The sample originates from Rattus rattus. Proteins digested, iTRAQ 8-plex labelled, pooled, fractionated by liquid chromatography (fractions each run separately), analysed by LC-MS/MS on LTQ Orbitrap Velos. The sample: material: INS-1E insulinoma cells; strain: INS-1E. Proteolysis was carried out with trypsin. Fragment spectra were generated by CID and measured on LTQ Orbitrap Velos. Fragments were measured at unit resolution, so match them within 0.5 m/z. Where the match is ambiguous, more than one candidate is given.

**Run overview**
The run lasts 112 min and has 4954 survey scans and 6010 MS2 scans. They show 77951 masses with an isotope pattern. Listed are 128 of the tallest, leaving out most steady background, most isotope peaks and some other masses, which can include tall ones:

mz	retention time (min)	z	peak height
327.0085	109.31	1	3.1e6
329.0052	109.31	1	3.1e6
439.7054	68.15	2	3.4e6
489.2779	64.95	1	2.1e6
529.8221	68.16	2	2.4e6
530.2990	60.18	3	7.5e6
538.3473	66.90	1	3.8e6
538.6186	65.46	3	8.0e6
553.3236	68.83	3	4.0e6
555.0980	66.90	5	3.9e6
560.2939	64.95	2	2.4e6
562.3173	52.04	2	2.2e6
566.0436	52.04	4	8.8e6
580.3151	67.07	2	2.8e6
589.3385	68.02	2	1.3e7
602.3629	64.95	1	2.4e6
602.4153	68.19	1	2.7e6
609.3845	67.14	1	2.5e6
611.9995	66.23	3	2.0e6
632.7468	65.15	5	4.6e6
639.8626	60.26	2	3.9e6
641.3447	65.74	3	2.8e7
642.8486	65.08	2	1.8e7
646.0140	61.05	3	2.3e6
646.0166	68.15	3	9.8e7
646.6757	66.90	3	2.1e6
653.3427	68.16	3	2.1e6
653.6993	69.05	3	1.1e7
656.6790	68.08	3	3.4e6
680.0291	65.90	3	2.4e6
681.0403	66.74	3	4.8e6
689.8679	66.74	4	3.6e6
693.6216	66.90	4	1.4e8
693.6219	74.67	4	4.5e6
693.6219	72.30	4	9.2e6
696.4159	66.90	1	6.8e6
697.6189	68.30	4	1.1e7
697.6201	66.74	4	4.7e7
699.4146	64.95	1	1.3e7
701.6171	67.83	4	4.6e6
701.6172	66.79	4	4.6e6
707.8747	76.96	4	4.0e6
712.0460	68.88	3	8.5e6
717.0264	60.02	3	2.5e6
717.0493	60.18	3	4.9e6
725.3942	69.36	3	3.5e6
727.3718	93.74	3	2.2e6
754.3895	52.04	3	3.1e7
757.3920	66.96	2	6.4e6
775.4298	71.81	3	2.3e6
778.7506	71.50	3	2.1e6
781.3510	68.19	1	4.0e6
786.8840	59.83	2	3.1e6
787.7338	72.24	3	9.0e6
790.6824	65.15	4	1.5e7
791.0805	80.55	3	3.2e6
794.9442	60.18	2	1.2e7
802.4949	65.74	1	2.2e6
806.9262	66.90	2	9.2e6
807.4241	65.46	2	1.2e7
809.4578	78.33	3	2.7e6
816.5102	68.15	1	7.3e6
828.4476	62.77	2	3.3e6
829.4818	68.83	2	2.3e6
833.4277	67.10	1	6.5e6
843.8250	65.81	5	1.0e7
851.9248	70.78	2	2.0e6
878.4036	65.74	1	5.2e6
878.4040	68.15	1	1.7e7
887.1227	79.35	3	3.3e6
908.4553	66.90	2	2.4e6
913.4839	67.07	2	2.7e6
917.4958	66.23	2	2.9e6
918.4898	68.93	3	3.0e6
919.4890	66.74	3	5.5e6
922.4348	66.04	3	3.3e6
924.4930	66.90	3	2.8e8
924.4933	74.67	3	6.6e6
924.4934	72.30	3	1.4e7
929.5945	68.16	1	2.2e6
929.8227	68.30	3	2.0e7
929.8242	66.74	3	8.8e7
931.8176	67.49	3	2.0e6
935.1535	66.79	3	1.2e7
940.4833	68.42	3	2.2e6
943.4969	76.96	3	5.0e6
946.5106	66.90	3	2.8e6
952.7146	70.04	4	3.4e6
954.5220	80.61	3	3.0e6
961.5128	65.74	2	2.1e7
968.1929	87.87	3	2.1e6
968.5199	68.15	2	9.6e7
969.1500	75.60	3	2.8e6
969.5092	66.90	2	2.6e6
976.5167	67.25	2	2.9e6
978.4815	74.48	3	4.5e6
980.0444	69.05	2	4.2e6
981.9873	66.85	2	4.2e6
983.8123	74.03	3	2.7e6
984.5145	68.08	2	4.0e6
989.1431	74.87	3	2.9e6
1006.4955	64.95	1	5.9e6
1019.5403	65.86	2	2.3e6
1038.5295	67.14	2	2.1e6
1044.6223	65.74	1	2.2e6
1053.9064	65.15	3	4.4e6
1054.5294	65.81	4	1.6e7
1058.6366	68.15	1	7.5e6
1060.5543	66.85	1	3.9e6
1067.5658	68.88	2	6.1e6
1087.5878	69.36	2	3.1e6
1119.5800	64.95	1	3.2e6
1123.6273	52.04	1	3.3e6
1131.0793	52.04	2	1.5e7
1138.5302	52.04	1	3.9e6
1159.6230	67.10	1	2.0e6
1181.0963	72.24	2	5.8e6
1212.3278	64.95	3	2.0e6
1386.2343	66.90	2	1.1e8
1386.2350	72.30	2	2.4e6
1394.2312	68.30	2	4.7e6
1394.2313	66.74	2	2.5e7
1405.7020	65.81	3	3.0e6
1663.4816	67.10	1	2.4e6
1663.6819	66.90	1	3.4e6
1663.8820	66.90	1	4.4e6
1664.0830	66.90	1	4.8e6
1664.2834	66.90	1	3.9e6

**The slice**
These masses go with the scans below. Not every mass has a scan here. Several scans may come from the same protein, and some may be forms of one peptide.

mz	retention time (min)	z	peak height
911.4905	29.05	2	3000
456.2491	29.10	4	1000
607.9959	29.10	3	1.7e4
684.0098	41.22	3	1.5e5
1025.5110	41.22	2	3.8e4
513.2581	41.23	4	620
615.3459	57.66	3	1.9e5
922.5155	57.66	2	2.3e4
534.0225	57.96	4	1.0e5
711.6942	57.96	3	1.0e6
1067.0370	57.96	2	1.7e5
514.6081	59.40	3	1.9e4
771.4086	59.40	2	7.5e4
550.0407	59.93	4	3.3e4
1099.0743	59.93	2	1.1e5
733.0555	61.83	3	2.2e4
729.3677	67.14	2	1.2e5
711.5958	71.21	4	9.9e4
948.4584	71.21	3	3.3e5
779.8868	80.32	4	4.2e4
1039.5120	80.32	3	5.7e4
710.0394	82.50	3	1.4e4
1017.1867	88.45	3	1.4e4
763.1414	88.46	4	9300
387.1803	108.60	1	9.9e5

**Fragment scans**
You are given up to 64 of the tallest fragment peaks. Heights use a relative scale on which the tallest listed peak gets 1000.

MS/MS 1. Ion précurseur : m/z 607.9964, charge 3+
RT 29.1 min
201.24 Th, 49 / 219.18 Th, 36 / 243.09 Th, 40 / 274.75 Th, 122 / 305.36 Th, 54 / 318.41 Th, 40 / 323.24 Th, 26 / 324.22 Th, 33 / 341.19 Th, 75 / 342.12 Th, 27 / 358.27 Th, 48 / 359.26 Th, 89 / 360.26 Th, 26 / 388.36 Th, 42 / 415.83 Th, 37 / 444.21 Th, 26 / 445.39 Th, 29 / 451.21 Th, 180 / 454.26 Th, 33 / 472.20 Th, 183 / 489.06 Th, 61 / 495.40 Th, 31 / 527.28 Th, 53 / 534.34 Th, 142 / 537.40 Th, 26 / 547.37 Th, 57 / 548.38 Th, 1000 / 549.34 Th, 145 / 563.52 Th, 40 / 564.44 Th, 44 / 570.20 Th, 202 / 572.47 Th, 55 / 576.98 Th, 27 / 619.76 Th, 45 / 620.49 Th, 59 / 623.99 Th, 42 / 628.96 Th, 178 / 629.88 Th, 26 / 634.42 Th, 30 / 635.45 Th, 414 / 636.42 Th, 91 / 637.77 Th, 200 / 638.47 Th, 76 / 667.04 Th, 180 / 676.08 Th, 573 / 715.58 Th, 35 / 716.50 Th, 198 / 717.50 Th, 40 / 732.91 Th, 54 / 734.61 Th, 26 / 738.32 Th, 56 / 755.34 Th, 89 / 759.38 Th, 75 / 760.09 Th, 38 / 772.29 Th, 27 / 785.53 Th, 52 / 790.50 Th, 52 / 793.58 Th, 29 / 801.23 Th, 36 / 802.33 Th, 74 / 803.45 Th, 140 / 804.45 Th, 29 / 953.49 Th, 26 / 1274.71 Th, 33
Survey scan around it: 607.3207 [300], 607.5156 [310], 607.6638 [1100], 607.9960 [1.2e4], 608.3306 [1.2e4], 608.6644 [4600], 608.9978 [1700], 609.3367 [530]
Peak annotations: 548.38 is y(2); 274.75 is y(2)²⁺; 635.45 is y(3); 534.34 is y(4)²⁺; 570.20 is y(5)²⁺; 676.08 is y(7)²⁺; 732.91 is y(8)²⁺; 790.50 is y(9)²⁺; 243.09 is b(2); 358.27 is b(3); 472.20 is b(4); 755.34 is b(7); 1274.71 is b(9); 637.77 is b(9)²⁺; 667.04 is y(7)-H2O²⁺; 454.26 is b(4)-H2O; 738.32 is b(7)-NH3; 628.96 is b(9)-H2O²⁺; 444.21 is a(4); 451.21 is y(1) or y(7)³⁺; 549.34 is y(2) M+1; 636.42 is y(3) M+1
Proposed sequence: (+42.01)-AEDNPDAK(+304.21)SPK(+304.21)
Reliability: very high, 99%

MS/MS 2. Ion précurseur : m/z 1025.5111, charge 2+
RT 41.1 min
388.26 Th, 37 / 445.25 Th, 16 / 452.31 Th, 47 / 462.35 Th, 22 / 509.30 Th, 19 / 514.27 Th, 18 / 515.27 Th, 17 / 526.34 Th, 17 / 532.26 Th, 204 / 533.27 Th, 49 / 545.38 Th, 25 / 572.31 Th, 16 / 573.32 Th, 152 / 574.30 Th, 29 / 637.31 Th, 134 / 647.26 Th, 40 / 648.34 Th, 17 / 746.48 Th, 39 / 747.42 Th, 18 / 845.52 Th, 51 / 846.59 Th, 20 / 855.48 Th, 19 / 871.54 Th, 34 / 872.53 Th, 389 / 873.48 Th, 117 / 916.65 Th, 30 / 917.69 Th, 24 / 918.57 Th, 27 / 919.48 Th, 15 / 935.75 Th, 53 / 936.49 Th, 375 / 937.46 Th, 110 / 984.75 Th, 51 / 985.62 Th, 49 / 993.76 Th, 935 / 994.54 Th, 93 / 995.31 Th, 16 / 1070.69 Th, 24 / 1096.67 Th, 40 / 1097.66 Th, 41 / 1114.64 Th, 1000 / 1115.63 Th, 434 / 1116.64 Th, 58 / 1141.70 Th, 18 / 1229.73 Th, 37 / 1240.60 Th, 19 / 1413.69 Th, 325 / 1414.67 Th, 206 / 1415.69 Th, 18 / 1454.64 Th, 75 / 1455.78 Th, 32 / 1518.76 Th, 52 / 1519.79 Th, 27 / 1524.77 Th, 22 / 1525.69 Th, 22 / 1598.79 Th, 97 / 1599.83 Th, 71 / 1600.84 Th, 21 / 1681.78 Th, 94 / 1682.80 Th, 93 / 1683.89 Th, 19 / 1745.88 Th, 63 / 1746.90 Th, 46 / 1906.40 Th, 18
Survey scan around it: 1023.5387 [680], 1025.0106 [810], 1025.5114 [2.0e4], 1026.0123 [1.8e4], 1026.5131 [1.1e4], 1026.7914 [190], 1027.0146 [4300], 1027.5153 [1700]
Peak annotations: 532.26 is y(4); 647.26 is y(5); 746.48 is y(6); 845.52 is y(7); 916.65 is y(8); 1114.64 is y(10); 1229.73 is y(11); 1413.69 is y(13); 1598.79 is y(15); 452.31 is b(1); 509.30 is b(2); 637.31 is b(3); 936.49 is b(6); 1518.76 is b(12); 514.27 is y(4)-H2O; 1096.67 is y(10)-H2O; 1097.66 is y(10)-NH3; 1524.77 is y(14)-NH3; 918.57 is b(6)-H2O; 533.27 is y(4) M+1; 648.34 is y(5) M+1; 747.42 is y(6) M+1; 846.59 is y(7) M+1; 937.46 is b(6) M+1; 1115.63 is y(10) M+1; 1414.67 is y(13) M+1; 1519.79 is b(12) M+1; 1525.69 is y(14)-NH3 M+1; 1599.83 is y(15) M+1
Proposed sequence: (+304.21)-M(+15.99)GQPSDPTAVVDQQTR
Reliability: very high, 99%

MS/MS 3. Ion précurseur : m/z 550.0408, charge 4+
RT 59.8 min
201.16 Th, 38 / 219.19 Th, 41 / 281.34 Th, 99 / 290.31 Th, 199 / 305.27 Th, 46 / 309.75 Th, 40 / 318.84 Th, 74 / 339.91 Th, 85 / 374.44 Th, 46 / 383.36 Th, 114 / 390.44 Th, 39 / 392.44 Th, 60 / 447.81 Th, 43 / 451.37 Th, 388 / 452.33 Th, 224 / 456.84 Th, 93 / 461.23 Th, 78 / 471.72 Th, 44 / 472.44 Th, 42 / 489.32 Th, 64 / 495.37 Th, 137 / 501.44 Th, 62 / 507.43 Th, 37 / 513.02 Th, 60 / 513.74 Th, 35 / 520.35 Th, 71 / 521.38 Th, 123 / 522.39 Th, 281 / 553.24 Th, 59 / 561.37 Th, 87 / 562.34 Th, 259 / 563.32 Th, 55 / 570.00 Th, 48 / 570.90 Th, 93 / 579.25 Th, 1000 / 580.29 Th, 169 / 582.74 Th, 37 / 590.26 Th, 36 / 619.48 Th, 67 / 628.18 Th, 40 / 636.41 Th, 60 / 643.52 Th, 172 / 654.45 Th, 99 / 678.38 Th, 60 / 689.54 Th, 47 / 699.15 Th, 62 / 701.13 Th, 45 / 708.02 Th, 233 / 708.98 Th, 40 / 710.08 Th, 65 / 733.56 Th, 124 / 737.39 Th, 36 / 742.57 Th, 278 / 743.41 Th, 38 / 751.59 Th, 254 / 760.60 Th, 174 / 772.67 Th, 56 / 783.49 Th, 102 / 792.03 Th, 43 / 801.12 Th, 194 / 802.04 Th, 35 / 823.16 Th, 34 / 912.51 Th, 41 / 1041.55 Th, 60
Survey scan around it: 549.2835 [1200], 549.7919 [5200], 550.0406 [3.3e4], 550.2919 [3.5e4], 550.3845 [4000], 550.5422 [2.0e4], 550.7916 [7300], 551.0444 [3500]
Peak annotations: 451.37 is y(1); 290.31 is y(2)²⁺; 339.91 is y(3)²⁺; 643.52 is y(8)²⁺; 708.02 is y(9)²⁺; 772.67 is y(10)²⁺; 823.16 is y(11)²⁺; 654.45 is b(3); 783.49 is b(4); 912.51 is b(5); 456.84 is b(5)²⁺; 1041.55 is b(6); 521.38 is b(6)²⁺; 570.90 is b(7)²⁺; 710.08 is b(9)²⁺; 760.60 is b(10)²⁺; 561.37 is y(2)-H2O; 636.41 is b(3)-H2O; 751.59 is b(10)-H2O²⁺; 801.12 is b(11)-H2O²⁺; 579.25 is y(7)²⁺ or y(2)
Proposed sequence: (+304.21)-FTTEEEVDYTVQK(+304.21)
Reliability: very high, 99%

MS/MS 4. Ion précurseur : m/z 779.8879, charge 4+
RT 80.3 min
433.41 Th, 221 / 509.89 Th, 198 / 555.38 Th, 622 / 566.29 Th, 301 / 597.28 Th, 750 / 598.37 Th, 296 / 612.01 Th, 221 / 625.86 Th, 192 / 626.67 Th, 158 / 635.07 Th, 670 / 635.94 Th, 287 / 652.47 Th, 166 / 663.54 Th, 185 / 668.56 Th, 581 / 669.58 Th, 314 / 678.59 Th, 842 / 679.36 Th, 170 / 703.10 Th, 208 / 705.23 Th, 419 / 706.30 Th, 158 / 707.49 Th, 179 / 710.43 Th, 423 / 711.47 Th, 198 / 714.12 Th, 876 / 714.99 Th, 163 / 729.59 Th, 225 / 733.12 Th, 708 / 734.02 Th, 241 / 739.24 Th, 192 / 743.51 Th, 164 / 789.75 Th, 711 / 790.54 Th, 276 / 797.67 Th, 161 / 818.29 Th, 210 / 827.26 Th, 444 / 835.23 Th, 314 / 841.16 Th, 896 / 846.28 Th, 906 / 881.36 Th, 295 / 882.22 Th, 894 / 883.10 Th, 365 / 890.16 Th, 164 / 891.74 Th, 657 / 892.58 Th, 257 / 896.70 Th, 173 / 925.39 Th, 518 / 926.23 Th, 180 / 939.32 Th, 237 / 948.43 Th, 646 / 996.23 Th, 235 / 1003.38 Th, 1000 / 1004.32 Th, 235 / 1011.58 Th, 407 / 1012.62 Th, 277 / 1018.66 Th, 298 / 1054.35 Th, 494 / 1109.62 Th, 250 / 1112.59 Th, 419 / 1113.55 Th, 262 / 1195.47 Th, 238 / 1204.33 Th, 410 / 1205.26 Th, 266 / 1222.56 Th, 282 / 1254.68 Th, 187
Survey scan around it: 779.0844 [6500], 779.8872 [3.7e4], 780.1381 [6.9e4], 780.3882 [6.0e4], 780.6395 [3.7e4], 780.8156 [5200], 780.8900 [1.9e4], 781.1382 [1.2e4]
Peak annotations: 597.28 is y(4); 710.43 is y(5); 1011.58 is y(8); 1112.59 is y(9); 635.07 is y(10)²⁺; 678.59 is y(11)²⁺; 714.12 is y(12)²⁺; 827.26 is y(14)²⁺; 891.74 is y(15)²⁺; 948.43 is y(16)²⁺; 433.41 is b(2); 1109.62 is b(8); 1222.56 is b(9); 789.75 is b(12)²⁺; 846.28 is b(13)²⁺; 881.36 is b(14)²⁺; 925.39 is b(15)²⁺; 1003.38 is b(16)²⁺; 1204.33 is b(20)²⁺; 1254.68 is y(21)-H2O²⁺; 598.37 is y(4) M+1; 711.47 is y(5) M+1; 1012.62 is y(8) M+1; 1113.55 is y(9) M+1
Proposed sequence: (+304.21)-GAGTDENC(+57.02)LIEILASRTN(+0.98)GEIFQM(+15.99)R
Reliability: high, 95%

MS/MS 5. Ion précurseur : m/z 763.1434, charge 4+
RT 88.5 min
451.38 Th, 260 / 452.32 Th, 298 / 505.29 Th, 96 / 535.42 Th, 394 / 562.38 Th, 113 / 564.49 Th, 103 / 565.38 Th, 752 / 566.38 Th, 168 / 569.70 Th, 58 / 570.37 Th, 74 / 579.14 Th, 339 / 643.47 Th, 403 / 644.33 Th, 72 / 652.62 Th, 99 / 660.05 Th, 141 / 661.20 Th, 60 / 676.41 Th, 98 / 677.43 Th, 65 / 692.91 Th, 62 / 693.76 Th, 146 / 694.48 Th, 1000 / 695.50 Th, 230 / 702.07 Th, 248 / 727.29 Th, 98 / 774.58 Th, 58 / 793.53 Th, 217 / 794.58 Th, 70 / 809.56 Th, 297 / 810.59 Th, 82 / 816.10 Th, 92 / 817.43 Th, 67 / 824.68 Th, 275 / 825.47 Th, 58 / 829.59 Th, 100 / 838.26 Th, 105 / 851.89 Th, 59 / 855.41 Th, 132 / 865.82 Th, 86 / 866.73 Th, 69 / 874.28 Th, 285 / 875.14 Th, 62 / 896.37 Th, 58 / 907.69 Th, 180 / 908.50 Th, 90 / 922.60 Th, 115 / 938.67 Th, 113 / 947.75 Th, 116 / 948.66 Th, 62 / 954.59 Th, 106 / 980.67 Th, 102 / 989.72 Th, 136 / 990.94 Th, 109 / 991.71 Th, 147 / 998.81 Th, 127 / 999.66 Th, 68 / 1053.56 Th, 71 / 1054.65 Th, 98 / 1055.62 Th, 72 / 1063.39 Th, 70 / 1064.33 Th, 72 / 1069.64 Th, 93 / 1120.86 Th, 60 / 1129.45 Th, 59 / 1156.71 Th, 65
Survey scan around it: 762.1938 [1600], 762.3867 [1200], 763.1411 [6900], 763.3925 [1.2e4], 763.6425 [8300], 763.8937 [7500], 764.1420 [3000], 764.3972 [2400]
Peak annotations: 451.38 is y(1); 694.48 is y(3); 793.53 is y(4); 907.69 is y(5); 1054.65 is y(6); 660.05 is y(8)²⁺; 824.68 is y(11)²⁺; 874.28 is y(12)²⁺; 947.75 is y(13)²⁺; 452.32 is b(1); 565.38 is b(2); 809.56 is b(4); 922.60 is b(5); 1069.64 is b(6); 535.42 is b(6)²⁺; 1156.71 is b(7); 998.81 is b(14)²⁺; 562.38 is y(2)-NH3; 676.41 is y(3)-H2O; 989.72 is b(14)-H2O²⁺; 566.38 is b(2) M+1; 695.50 is y(3) M+1; 794.58 is y(4) M+1; 810.59 is b(4) M+1; 908.50 is y(5) M+1
Proposed sequence: (+304.21)-FLPM(+15.99)LM(+15.99)SFVVDDYTFNVDQK(+304.21)
Reliability: very high, 99%

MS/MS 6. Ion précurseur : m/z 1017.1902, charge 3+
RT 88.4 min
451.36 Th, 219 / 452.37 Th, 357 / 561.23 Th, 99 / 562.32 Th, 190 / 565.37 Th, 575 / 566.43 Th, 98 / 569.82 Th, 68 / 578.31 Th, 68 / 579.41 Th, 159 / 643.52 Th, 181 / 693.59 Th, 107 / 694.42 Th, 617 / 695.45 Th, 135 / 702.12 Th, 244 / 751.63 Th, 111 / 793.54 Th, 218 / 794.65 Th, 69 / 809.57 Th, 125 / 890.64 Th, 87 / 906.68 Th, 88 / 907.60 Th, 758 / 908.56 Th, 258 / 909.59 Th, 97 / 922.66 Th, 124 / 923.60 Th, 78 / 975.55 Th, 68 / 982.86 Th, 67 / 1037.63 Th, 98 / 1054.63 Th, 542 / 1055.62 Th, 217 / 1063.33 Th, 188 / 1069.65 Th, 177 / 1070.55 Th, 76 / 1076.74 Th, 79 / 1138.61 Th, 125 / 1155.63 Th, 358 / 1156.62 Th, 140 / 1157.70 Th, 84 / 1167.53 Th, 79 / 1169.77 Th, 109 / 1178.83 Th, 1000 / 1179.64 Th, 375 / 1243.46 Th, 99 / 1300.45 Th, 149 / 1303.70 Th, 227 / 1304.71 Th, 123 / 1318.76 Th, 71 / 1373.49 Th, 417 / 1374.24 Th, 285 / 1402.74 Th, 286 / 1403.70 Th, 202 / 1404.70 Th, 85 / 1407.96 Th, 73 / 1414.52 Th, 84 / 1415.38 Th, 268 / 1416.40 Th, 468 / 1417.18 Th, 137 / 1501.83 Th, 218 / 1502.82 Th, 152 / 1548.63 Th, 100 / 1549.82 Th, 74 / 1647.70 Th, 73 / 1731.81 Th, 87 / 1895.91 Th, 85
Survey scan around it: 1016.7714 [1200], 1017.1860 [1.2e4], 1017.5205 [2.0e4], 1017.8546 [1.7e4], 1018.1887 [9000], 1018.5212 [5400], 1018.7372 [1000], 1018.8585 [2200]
Same neutral mass as scan 5, at another charge and at about the same time. Shared peaks include scan 5's b(4), b(5), b(6), y(1), y(3), y(4), y(5) and y(6).
Peak annotations: 451.36 is y(1); 579.41 is y(2); 694.42 is y(3); 793.54 is y(4); 907.60 is y(5); 1054.63 is y(6); 1155.63 is y(7); 578.31 is y(7)²⁺; 1318.76 is y(8); 1548.63 is y(10); 1647.70 is y(11); 1243.46 is y(18)²⁺; 452.37 is b(1); 565.37 is b(2); 809.57 is b(4); 922.66 is b(5); 1069.65 is b(6); 1303.70 is b(8); 1402.74 is b(9); 702.12 is b(9)²⁺; 1501.83 is b(10); 751.63 is b(10)²⁺; 1731.81 is b(12); 1178.83 is b(17)²⁺; 1300.45 is b(19)²⁺; 562.32 is y(2)-NH3; 1037.63 is y(6)-NH3; 1063.33 is b(15)-H2O²⁺; 1169.77 is b(17)-H2O²⁺; 1138.61 is b(7)-H2O or y(7)-NH3; 566.43 is b(2) M+1; 695.45 is y(3) M+1; 794.65 is y(4) M+1; 908.56 is y(5) M+1; 923.60 is b(5) M+1; 1055.62 is y(6) M+1; 1070.55 is b(6) M+1; 1304.71 is b(8) M+1; 1403.70 is b(9) M+1; 1502.82 is b(10) M+1; 1549.82 is y(10) M+1
Proposed sequence: (+304.21)-FLPM(+15.99)LM(+15.99)SFVVDDYTFNVDQK(+304.21)
Reliability: very high, 99%

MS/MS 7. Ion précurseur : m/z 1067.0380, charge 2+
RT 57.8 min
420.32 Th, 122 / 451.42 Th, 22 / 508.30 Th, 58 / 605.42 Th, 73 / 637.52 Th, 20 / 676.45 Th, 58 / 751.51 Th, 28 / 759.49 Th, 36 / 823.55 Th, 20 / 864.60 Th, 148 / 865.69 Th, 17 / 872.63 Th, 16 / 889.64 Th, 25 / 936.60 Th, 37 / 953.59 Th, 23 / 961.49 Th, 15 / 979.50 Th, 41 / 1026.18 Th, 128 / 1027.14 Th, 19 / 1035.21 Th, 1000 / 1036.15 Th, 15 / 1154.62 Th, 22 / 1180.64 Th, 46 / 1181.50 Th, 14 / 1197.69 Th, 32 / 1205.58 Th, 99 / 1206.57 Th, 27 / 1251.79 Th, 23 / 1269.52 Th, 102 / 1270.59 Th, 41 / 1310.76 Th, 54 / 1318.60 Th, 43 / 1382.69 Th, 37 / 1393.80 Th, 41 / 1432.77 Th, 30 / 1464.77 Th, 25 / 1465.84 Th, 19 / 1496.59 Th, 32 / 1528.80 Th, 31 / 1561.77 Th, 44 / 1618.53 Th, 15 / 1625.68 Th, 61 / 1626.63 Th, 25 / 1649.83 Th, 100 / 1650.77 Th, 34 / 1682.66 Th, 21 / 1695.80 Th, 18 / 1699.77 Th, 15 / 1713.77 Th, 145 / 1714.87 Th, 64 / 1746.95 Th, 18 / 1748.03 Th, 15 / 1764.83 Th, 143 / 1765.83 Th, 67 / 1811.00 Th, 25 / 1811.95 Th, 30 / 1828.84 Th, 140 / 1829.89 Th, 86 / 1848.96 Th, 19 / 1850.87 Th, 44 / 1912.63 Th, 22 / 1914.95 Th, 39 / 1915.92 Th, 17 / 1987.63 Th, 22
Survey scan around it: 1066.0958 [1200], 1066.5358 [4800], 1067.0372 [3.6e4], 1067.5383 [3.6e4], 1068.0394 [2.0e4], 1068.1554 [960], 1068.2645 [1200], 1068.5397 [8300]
Peak annotations: 451.42 is y(1); 508.30 is y(2); 637.52 is y(3); 751.51 is y(4); 864.60 is y(5); 979.50 is y(6); 1197.69 is y(7); 1310.76 is y(8); 1528.80 is y(10); 1713.77 is y(12); 420.32 is b(1); 605.42 is b(3); 676.45 is b(4); 823.55 is b(5); 936.60 is b(6); 1154.62 is b(7); 1269.52 is b(8); 1382.69 is b(9); 1496.59 is b(10); 1625.68 is b(11); 1682.66 is b(12); 1180.64 is y(7)-NH3; 1695.80 is y(12)-H2O; 865.69 is y(5) M+1; 1181.50 is y(7)-NH3 M+1; 1270.59 is b(8) M+1; 1626.63 is b(11) M+1; 1714.87 is y(12) M+1
Proposed sequence: (+304.21)-DGQAM(+15.99)LW(+31.99)DLNEGK(+304.21)
Reliability: high, 90%

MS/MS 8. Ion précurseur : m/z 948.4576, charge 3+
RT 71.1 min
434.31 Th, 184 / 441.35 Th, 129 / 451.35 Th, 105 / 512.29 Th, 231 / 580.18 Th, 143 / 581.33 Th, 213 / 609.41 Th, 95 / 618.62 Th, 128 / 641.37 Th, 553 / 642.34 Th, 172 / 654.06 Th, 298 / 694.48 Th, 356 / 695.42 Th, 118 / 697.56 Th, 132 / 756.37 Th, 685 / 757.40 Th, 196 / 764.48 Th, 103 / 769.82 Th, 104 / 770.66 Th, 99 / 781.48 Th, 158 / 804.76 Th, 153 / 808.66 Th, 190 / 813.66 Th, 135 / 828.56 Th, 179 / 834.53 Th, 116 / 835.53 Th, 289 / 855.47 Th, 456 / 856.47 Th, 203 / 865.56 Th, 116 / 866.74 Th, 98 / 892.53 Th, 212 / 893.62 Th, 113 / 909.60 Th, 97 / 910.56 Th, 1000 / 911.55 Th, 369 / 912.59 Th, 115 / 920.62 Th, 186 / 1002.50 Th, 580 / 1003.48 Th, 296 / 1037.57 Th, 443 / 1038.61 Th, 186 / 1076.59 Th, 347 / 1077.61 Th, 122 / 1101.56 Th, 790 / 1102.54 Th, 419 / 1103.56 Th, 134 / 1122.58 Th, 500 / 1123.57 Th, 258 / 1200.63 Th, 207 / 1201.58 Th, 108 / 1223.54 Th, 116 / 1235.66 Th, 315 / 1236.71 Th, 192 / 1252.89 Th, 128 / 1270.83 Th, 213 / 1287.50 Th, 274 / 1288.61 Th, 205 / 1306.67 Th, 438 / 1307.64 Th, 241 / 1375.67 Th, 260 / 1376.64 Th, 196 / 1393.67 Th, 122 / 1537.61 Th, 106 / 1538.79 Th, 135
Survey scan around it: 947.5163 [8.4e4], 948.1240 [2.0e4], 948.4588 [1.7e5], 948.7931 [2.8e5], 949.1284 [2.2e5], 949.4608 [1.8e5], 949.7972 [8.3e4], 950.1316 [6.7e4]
Peak annotations: 441.35 is y(3); 512.29 is y(4); 641.37 is y(5); 756.37 is y(6); 855.47 is y(7); 1002.50 is y(8); 1101.56 is y(9); 1200.63 is y(10); 1287.50 is y(11); 1537.61 is y(13); 434.31 is b(1); 581.33 is b(2); 694.48 is b(3); 781.48 is b(4); 910.56 is b(5); 1122.58 is b(7); 1235.66 is b(8); 1306.67 is b(9); 1393.67 is b(10); 1270.83 is b(20)²⁺; 892.53 is b(5)-H2O; 1375.67 is b(10)-H2O; 1538.79 is b(11)-H2O; 813.66 is b(12)-H2O²⁺; 642.34 is y(5) M+1; 695.42 is b(3) M+1; 757.40 is y(6) M+1; 856.47 is y(7) M+1; 893.62 is b(5)-H2O M+1; 911.55 is b(5) M+1; 1003.48 is y(8) M+1; 1102.54 is y(9) M+1; 1123.57 is b(7) M+1; 1201.58 is y(10) M+1; 1236.71 is b(8) M+1; 1288.61 is y(11) M+1; 1307.64 is b(9) M+1; 1376.64 is b(10)-H2O M+1
Proposed sequence: (+304.21)-EFLSEPDLASYSVVM(+15.99)VDEAHER
Reliability: very high, 99%

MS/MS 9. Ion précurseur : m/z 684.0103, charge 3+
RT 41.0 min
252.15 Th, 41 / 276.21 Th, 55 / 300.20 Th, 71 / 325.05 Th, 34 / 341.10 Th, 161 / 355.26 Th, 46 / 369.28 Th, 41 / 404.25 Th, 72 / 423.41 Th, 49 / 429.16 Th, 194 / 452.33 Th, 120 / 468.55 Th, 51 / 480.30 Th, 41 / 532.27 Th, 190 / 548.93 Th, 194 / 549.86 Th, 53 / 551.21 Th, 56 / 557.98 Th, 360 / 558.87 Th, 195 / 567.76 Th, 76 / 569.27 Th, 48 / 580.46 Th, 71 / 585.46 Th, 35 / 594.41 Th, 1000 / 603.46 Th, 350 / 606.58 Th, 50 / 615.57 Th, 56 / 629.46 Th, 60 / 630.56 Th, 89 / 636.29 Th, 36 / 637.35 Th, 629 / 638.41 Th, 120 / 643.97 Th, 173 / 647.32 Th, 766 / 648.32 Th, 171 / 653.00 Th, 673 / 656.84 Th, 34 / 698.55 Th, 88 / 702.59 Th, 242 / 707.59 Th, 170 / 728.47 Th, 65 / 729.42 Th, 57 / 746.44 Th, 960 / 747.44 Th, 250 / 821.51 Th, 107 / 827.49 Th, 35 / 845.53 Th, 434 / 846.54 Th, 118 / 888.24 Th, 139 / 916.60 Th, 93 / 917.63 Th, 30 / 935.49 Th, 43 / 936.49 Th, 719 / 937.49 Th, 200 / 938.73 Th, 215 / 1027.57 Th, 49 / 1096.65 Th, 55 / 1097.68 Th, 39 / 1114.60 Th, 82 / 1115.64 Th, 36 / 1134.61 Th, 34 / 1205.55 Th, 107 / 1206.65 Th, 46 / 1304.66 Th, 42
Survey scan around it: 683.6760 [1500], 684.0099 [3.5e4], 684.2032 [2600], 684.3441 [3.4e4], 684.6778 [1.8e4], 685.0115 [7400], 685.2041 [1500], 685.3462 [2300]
Same neutral mass as scan 2, in a different charge state and at about the same time. Shared peaks include scan 2's b(3), b(6), y(4), y(5), y(6), y(7), y(8) and y(10).
Peak annotations: 276.21 is y(2); 404.25 is y(3); 532.27 is y(4); 647.32 is y(5); 746.44 is y(6); 845.53 is y(7); 423.41 is y(7)²⁺; 916.60 is y(8); 1114.60 is y(10); 557.98 is y(10)²⁺; 615.57 is y(11)²⁺; 707.59 is y(13)²⁺; 452.33 is b(1); 637.35 is b(3); 821.51 is b(5); 936.49 is b(6); 1134.61 is b(8); 567.76 is b(8)²⁺; 1205.55 is b(9); 603.46 is b(9)²⁺; 1304.66 is b(10); 653.00 is b(10)²⁺; 702.59 is b(11)²⁺; 888.24 is b(14)²⁺; 938.73 is b(15)²⁺; 728.47 is y(6)-H2O; 827.49 is y(7)-H2O; 1096.65 is y(10)-H2O; 548.93 is y(10)-H2O²⁺; 698.55 is y(13)-H2O²⁺; 594.41 is b(9)-H2O²⁺; 643.97 is b(10)-H2O²⁺; 638.41 is b(3) M+1; 648.32 is y(5) M+1; 747.44 is y(6) M+1; 846.54 is y(7) M+1; 917.63 is y(8) M+1; 937.49 is b(6) M+1; 1097.68 is y(10)-H2O M+1; 1115.64 is y(10) M+1; 1206.65 is b(9) M+1
Proposed sequence: (+304.21)-M(+15.99)GQPSDPTAVVDQQTR
Reliability: very high, 99%

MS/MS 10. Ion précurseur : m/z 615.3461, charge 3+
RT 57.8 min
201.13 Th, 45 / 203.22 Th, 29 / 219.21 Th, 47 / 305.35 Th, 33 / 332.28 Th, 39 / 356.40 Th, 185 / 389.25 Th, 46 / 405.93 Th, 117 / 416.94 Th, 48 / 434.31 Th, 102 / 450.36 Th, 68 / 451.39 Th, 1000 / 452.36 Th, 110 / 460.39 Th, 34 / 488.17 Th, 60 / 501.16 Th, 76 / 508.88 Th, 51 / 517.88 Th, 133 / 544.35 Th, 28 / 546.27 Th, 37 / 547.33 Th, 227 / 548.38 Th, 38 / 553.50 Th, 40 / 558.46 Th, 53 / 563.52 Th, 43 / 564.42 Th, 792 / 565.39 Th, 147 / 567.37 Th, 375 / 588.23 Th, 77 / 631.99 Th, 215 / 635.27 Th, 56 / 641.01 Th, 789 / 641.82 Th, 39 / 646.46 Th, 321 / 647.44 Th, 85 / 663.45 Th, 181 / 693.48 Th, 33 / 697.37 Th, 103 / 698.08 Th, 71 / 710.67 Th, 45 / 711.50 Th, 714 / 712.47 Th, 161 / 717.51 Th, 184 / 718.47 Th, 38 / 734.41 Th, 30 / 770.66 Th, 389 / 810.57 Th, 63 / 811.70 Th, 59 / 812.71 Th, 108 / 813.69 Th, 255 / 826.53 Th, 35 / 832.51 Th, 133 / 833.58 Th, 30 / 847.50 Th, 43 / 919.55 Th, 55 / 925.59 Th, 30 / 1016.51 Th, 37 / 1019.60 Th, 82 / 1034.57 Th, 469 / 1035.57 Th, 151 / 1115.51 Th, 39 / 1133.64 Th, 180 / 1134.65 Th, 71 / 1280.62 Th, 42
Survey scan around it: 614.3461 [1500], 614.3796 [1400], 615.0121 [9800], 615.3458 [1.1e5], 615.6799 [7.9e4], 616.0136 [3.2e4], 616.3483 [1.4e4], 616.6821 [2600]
Peak annotations: 451.39 is y(1); 564.42 is y(2); 711.50 is y(3); 356.40 is y(3)²⁺; 810.57 is y(4); 405.93 is y(4)²⁺; 925.59 is y(5); 434.31 is b(1); 547.33 is b(2); 646.46 is b(3); 717.51 is b(4); 832.51 is b(5); 416.94 is b(5)²⁺; 919.55 is b(6); 460.39 is b(6)²⁺; 1034.57 is b(7); 517.88 is b(7)²⁺; 1133.64 is b(8); 567.37 is b(8)²⁺; 1280.62 is b(9); 641.01 is b(9)²⁺; 697.37 is b(10)²⁺; 693.48 is y(3)-H2O; 508.88 is b(7)-H2O²⁺; 558.46 is b(8)-H2O²⁺; 631.99 is b(9)-H2O²⁺; 452.36 is y(1) M+1; 548.38 is b(2) M+1; 565.39 is y(2) M+1; 647.44 is b(3) M+1; 712.47 is y(3) M+1; 718.47 is b(4) M+1; 833.58 is b(5) M+1; 1035.57 is b(7) M+1; 1134.65 is b(8) M+1
Proposed sequence: (+304.21)-EIVADSDVM(+15.99)LK(+304.21)
Reliability: very high, 99%

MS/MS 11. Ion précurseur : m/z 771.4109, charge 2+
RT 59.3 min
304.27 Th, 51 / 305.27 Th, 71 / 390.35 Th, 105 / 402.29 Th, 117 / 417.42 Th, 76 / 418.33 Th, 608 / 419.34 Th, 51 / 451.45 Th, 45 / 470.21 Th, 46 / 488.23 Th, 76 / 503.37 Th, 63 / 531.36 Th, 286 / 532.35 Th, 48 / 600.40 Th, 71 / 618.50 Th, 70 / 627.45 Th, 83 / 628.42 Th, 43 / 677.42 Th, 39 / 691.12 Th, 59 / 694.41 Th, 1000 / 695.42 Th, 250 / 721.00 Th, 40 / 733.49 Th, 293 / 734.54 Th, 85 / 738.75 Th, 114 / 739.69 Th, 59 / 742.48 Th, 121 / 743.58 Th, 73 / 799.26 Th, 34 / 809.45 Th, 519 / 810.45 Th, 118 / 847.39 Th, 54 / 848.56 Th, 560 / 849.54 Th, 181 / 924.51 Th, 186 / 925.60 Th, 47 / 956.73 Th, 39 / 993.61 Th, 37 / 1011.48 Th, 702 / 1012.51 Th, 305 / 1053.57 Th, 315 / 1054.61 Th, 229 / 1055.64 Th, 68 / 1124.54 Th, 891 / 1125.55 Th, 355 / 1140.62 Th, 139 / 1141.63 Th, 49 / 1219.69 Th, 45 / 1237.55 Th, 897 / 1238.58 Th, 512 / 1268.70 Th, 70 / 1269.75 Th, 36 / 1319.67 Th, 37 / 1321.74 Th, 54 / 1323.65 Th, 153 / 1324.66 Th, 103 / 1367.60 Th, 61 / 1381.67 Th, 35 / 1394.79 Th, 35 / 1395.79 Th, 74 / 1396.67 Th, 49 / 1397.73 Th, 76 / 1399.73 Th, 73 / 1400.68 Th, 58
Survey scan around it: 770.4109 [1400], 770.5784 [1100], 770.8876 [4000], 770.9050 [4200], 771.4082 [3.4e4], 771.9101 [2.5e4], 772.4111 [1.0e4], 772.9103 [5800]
Peak annotations: 402.29 is y(3); 694.41 is y(5); 809.45 is y(6); 924.51 is y(7); 1011.48 is y(8); 1124.54 is y(9); 418.33 is b(1); 618.50 is b(3); 733.49 is b(4); 848.56 is b(5); 1140.62 is b(7); 1268.70 is b(8); 1367.60 is b(9); 677.42 is y(5)-NH3; 600.40 is b(3)-H2O; 993.61 is b(6)-H2O; 390.35 is a(1); 503.37 is a(2); 531.36 is y(4) or b(2); 419.34 is b(1) M+1; 695.42 is y(5) M+1; 734.54 is b(4) M+1; 810.45 is y(6) M+1; 849.54 is b(5) M+1; 925.60 is y(7) M+1; 1012.51 is y(8) M+1; 1125.55 is y(9) M+1; 1141.63 is b(7) M+1; 1269.75 is b(8) M+1
Proposed sequence: (+304.21)-LLSDDYEQVR
Reliability: very high, 99%

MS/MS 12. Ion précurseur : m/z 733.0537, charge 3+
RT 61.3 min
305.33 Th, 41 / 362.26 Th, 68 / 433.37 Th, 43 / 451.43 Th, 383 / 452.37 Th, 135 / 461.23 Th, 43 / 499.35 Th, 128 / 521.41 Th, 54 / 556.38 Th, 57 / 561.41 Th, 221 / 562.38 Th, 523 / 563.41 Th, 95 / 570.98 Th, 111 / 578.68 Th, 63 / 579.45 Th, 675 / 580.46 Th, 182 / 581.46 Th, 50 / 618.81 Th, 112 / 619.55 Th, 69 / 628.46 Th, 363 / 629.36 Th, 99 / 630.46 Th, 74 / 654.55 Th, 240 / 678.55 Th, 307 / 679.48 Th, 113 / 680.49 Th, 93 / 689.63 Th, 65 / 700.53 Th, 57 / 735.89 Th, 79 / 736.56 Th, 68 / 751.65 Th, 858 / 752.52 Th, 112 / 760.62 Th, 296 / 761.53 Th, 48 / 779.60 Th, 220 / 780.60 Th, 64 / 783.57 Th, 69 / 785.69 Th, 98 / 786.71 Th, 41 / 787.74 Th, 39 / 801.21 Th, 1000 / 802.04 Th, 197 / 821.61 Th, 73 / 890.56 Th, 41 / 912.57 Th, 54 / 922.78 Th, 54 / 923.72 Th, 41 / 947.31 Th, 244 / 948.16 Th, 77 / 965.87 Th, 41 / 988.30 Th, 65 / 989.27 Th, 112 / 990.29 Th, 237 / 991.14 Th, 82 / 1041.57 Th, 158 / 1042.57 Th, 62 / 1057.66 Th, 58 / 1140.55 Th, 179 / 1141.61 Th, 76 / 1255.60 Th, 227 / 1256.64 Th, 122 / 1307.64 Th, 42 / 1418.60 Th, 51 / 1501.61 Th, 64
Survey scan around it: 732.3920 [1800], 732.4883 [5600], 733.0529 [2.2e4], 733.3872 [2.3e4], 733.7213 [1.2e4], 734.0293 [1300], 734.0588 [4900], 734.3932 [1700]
The same neutral mass as scan 3, in a different charge state. The peaks in common include that scan's b(3), b(4), b(5), b(6), b(7)²⁺, b(10)²⁺ and y(1).
Peak annotations: 451.43 is y(1); 579.45 is y(2); 678.55 is y(3); 779.60 is y(4); 1057.66 is y(6); 654.55 is b(3); 783.57 is b(4); 912.57 is b(5); 1041.57 is b(6); 1140.55 is b(7); 570.98 is b(7)²⁺; 1255.60 is b(8); 628.46 is b(8)²⁺; 1418.60 is b(9); 760.62 is b(10)²⁺; 433.37 is y(1)-H2O; 561.41 is y(2)-H2O; 619.55 is b(8)-H2O²⁺; 751.65 is b(10)-H2O²⁺; 801.21 is b(11)-H2O²⁺; 580.46 is y(2) M+1; 679.48 is y(3) M+1; 780.60 is y(4) M+1; 1042.57 is b(6) M+1; 1141.61 is b(7) M+1; 1256.64 is b(8) M+1
Proposed sequence: (+304.21)-FTTEEEVDYTVQK(+304.21)
Reliability: very high, 99%

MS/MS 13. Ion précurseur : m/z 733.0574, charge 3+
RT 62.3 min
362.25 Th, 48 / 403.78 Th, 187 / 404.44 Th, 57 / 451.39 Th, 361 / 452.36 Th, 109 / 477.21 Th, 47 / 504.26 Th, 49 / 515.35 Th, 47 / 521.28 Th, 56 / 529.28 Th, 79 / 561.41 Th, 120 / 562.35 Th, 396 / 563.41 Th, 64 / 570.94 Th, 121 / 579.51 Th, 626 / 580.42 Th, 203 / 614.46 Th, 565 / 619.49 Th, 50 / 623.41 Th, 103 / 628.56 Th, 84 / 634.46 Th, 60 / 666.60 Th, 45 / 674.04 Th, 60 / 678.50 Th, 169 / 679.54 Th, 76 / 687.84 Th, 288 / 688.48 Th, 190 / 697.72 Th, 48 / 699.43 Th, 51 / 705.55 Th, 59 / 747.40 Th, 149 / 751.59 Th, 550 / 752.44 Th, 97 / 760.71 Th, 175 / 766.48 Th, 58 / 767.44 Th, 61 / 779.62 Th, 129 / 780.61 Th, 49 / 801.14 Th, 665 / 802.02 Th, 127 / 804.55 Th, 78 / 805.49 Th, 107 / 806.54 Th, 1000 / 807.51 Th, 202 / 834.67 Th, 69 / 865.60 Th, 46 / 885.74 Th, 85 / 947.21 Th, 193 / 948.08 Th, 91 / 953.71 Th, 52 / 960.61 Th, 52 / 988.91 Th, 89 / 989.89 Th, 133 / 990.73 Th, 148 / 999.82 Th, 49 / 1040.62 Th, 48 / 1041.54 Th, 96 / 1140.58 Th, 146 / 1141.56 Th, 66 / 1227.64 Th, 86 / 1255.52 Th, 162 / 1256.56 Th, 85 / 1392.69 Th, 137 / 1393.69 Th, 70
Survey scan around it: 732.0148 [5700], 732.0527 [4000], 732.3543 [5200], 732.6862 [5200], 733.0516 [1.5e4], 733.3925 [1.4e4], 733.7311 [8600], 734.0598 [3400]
Same precursor as scan 12. The peaks in common include that scan's b(7)²⁺, b(8), b(8)²⁺, b(10)²⁺, y(1), y(2), y(3) and y(4).
Peak annotations: 451.39 is y(1); 579.51 is y(2); 678.50 is y(3); 779.62 is y(4); 529.28 is y(6)²⁺; 1041.54 is b(6); 521.28 is b(6)²⁺; 1140.58 is b(7); 570.94 is b(7)²⁺; 1255.52 is b(8); 628.56 is b(8)²⁺; 760.71 is b(10)²⁺; 561.41 is y(2)-H2O; 1040.62 is y(6)-NH3; 634.46 is y(8)-H2O²⁺; 619.49 is b(8)-H2O²⁺; 751.59 is b(10)-H2O²⁺; 801.14 is b(11)-H2O²⁺; 580.42 is y(2) M+1; 679.54 is y(3) M+1; 780.61 is y(4) M+1; 1141.56 is b(7) M+1; 1256.56 is b(8) M+1
Proposed sequence: (+304.21)-FTTEEEVDYTVQK(+304.21)
Reliability: high, 90%

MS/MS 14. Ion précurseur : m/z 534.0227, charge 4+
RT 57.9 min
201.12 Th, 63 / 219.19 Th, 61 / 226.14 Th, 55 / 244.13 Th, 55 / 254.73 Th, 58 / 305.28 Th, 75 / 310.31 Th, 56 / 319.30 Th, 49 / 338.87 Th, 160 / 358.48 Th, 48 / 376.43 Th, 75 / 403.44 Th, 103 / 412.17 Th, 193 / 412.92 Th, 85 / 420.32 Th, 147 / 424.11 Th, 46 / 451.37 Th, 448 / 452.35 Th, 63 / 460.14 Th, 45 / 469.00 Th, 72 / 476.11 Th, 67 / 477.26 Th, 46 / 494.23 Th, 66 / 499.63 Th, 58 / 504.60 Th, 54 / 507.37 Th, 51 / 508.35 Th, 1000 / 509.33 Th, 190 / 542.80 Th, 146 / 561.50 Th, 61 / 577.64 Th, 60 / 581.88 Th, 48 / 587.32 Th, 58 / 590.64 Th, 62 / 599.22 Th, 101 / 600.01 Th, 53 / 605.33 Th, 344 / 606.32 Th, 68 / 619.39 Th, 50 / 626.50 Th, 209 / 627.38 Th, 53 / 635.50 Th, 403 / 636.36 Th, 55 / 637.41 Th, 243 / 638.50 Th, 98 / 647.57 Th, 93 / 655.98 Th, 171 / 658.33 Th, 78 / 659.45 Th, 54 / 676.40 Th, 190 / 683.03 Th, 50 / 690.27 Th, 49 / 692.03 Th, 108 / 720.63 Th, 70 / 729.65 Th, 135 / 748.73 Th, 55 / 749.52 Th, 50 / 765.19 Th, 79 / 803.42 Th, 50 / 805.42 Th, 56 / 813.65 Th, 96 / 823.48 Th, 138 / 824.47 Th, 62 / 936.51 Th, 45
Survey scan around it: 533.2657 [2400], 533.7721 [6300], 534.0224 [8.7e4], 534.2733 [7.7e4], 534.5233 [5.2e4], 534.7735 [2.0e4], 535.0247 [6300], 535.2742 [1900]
Same neutral mass as scan 7, in a different charge state and at about the same time. The peaks in common include scan 7's b(1), b(3), b(4), b(5), b(6), y(1), y(2) and y(3).
Peak annotations: 451.37 is y(1); 508.35 is y(2); 254.73 is y(2)²⁺; 637.41 is y(3); 599.22 is y(7)²⁺; 655.98 is y(8)²⁺; 729.65 is y(9)²⁺; 420.32 is b(1); 605.33 is b(3); 676.40 is b(4); 338.87 is b(4)²⁺; 823.48 is b(5); 936.51 is b(6); 635.50 is b(8)²⁺; 692.03 is b(9)²⁺; 813.65 is b(11)²⁺; 619.39 is y(3)-H2O; 587.32 is b(3)-H2O; 805.42 is b(5)-H2O; 626.50 is b(8)-H2O²⁺; 452.35 is y(1) M+1; 509.33 is y(2) M+1; 606.32 is b(3) M+1; 638.50 is y(3) M+1; 824.47 is b(5) M+1
Proposed sequence: (+304.21)-DGQAM(+15.99)LW(+31.99)DLNEGK(+304.21)
Reliability: high, 90%

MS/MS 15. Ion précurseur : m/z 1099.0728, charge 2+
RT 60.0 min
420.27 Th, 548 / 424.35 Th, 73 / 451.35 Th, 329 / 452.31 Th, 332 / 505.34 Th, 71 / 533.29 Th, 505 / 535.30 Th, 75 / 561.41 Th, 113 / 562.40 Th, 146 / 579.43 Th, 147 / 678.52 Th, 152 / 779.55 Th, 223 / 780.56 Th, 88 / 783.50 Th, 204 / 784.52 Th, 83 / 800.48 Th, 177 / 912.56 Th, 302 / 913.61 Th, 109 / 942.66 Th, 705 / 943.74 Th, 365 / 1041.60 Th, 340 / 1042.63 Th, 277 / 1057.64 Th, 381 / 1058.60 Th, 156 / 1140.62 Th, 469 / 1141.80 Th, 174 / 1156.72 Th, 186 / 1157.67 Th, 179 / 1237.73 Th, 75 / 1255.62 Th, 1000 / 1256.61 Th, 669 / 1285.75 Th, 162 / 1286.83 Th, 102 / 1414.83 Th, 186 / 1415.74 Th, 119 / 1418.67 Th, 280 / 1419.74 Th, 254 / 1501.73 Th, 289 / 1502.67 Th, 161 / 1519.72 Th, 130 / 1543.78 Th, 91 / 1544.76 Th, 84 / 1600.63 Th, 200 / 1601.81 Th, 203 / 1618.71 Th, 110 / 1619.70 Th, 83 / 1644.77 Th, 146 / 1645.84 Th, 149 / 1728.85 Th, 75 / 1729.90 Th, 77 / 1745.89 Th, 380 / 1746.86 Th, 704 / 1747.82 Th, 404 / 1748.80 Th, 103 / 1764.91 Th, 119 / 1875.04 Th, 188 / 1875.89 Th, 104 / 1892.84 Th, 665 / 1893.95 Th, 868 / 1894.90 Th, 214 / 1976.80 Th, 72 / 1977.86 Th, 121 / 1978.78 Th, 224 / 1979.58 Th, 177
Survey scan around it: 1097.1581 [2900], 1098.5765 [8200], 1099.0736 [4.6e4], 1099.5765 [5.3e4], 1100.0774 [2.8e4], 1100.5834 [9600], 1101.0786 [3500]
Same neutral mass as scan 3, at another charge and at about the same time. The peaks in common include scan 3's b(4), b(5), b(6) and y(1).
Peak annotations: 451.35 is y(1); 579.43 is y(2); 678.52 is y(3); 779.55 is y(4); 942.66 is y(5); 1057.64 is y(6); 1156.72 is y(7); 1285.75 is y(8); 1414.83 is y(9); 1543.78 is y(10); 1644.77 is y(11); 1745.89 is y(12); 452.31 is b(1); 783.50 is b(4); 912.56 is b(5); 1041.60 is b(6); 1140.62 is b(7); 1255.62 is b(8); 1418.67 is b(9); 1519.72 is b(10); 1618.71 is b(11); 1746.86 is b(12); 561.41 is y(2)-H2O; 562.40 is y(2)-NH3; 535.30 is b(2)-H2O; 1237.73 is b(8)-H2O; 1501.73 is b(10)-H2O; 424.35 is a(1); 780.56 is y(4) M+1; 784.52 is b(4) M+1; 913.61 is b(5) M+1; 943.74 is y(5) M+1; 1042.63 is b(6) M+1; 1058.60 is y(6) M+1; 1141.80 is b(7) M+1; 1256.61 is b(8) M+1; 1286.83 is y(8) M+1; 1415.74 is y(9) M+1; 1419.74 is b(9) M+1; 1502.67 is b(10)-H2O M+1; 1544.76 is y(10) M+1; 1619.70 is b(11) M+1; 1645.84 is y(11) M+1; 1747.82 is b(12) M+1
Proposed sequence: (+304.21)-FTTEEEVDYTVQK(+304.21)
Reliability: very high, 99%

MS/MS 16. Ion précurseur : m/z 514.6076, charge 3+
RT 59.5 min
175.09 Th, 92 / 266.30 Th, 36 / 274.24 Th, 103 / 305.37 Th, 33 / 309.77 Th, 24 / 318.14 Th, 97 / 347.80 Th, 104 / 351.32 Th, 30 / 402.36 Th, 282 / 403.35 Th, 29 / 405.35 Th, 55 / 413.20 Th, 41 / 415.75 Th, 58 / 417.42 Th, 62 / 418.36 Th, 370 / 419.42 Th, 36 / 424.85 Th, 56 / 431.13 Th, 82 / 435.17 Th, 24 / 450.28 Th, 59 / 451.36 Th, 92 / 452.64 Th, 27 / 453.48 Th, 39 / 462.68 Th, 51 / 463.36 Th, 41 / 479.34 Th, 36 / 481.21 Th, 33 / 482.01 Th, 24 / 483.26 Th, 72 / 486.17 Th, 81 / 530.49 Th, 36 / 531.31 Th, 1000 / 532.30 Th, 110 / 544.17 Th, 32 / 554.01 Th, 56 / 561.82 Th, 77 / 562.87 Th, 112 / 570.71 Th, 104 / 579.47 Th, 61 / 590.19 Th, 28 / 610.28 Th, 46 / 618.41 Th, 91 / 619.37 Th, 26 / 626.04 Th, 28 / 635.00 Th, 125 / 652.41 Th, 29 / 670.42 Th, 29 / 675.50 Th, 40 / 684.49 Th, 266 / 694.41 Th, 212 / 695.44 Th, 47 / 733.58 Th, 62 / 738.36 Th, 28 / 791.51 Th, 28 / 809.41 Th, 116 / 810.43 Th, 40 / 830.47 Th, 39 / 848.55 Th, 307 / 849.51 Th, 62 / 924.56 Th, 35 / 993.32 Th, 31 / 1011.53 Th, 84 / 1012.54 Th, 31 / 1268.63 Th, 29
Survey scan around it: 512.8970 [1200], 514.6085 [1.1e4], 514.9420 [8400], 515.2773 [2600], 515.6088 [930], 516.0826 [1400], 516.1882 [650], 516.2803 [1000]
The same neutral mass as scan 11, at another charge and at about the same time. The peaks in common include that scan's b(4), b(5), b(8), y(3), y(5), y(6), y(7) and y(8).
Peak annotations: 175.09 is y(1); 274.24 is y(2); 402.36 is y(3); 531.31 is y(4); 694.41 is y(5); 347.80 is y(5)²⁺; 809.41 is y(6); 405.35 is y(6)²⁺; 924.56 is y(7); 462.68 is y(7)²⁺; 1011.53 is y(8); 562.87 is y(9)²⁺; 418.36 is b(1); 618.41 is b(3); 733.58 is b(4); 848.55 is b(5); 424.85 is b(5)²⁺; 570.71 is b(7)²⁺; 1268.63 is b(8); 635.00 is b(8)²⁺; 684.49 is b(9)²⁺; 830.47 is b(5)-H2O; 415.75 is b(5)-H2O²⁺; 561.82 is b(7)-H2O²⁺; 675.50 is b(9)-H2O²⁺; 403.35 is y(3) M+1; 419.42 is b(1) M+1; 532.30 is y(4) M+1; 619.37 is b(3) M+1; 695.44 is y(5) M+1; 810.43 is y(6) M+1; 849.51 is b(5) M+1; 1012.54 is y(8) M+1
Proposed sequence: (+304.21)-LLSDDYEQVR
Reliability: very high, 99%

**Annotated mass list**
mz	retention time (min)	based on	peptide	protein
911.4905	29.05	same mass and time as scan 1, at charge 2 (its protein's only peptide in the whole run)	(+42.01)-AEDNPDAK(+304.21)SPK(+304.21)	Rfx5 (rests on one peptide)
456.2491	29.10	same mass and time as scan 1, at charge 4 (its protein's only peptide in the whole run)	(+42.01)-AEDNPDAK(+304.21)SPK(+304.21)	Rfx5 (rests on one peptide)
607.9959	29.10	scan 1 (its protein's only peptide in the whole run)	(+42.01)-AEDNPDAK(+304.21)SPK(+304.21)	Rfx5 (rests on one peptide)
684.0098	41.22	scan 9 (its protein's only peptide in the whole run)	(+304.21)-M(+15.99)GQPSDPTAVVDQQTR	Chdh (rests on one peptide)
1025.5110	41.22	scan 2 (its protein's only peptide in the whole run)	(+304.21)-M(+15.99)GQPSDPTAVVDQQTR	Chdh (rests on one peptide)
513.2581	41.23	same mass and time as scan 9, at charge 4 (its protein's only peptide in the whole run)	(+304.21)-M(+15.99)GQPSDPTAVVDQQTR	Chdh (rests on one peptide)
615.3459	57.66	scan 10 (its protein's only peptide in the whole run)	(+304.21)-EIVADSDVM(+15.99)LK(+304.21)	Nt5c3a (rests on one peptide)
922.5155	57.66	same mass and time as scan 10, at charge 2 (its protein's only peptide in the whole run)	(+304.21)-EIVADSDVM(+15.99)LK(+304.21)	Nt5c3a (rests on one peptide)
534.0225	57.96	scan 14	(+304.21)-DGQAM(+15.99)LW(+31.99)DLNEGK(+304.21)	Rack1
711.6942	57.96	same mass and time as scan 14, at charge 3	(+304.21)-DGQAM(+15.99)LW(+31.99)DLNEGK(+304.21)	Rack1
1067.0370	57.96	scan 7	(+304.21)-DGQAM(+15.99)LW(+31.99)DLNEGK(+304.21)	Rack1
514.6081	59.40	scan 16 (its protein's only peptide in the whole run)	(+304.21)-LLSDDYEQVR	Ints4 (rests on one peptide)
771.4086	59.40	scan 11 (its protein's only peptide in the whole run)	(+304.21)-LLSDDYEQVR	Ints4 (rests on one peptide)
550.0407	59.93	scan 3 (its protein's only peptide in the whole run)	(+304.21)-FTTEEEVDYTVQK(+304.21)	Nfs1 (rests on one peptide)
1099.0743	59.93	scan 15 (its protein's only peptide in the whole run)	(+304.21)-FTTEEEVDYTVQK(+304.21)	Nfs1 (rests on one peptide)
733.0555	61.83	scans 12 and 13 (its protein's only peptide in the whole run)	(+304.21)-FTTEEEVDYTVQK(+304.21)	Nfs1 (rests on one peptide)
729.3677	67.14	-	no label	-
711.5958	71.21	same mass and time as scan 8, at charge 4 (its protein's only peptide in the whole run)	(+304.21)-EFLSEPDLASYSVVM(+15.99)VDEAHER	Dhx16 (rests on one peptide)
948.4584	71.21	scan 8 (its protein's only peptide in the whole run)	(+304.21)-EFLSEPDLASYSVVM(+15.99)VDEAHER	Dhx16 (rests on one peptide)
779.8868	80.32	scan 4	(+304.21)-GAGTDENC(+57.02)LIEILASRTN(+0.98)GEIFQM(+15.99)R	Anxa10
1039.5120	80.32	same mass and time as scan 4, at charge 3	(+304.21)-GAGTDENC(+57.02)LIEILASRTN(+0.98)GEIFQM(+15.99)R	Anxa10
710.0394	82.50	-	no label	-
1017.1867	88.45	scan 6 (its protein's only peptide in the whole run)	(+304.21)-FLPM(+15.99)LM(+15.99)SFVVDDYTFNVDQK(+304.21)	Nelfb (rests on one peptide)
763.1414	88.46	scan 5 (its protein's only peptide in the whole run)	(+304.21)-FLPM(+15.99)LM(+15.99)SFVVDDYTFNVDQK(+304.21)	Nelfb (rests on one peptide)
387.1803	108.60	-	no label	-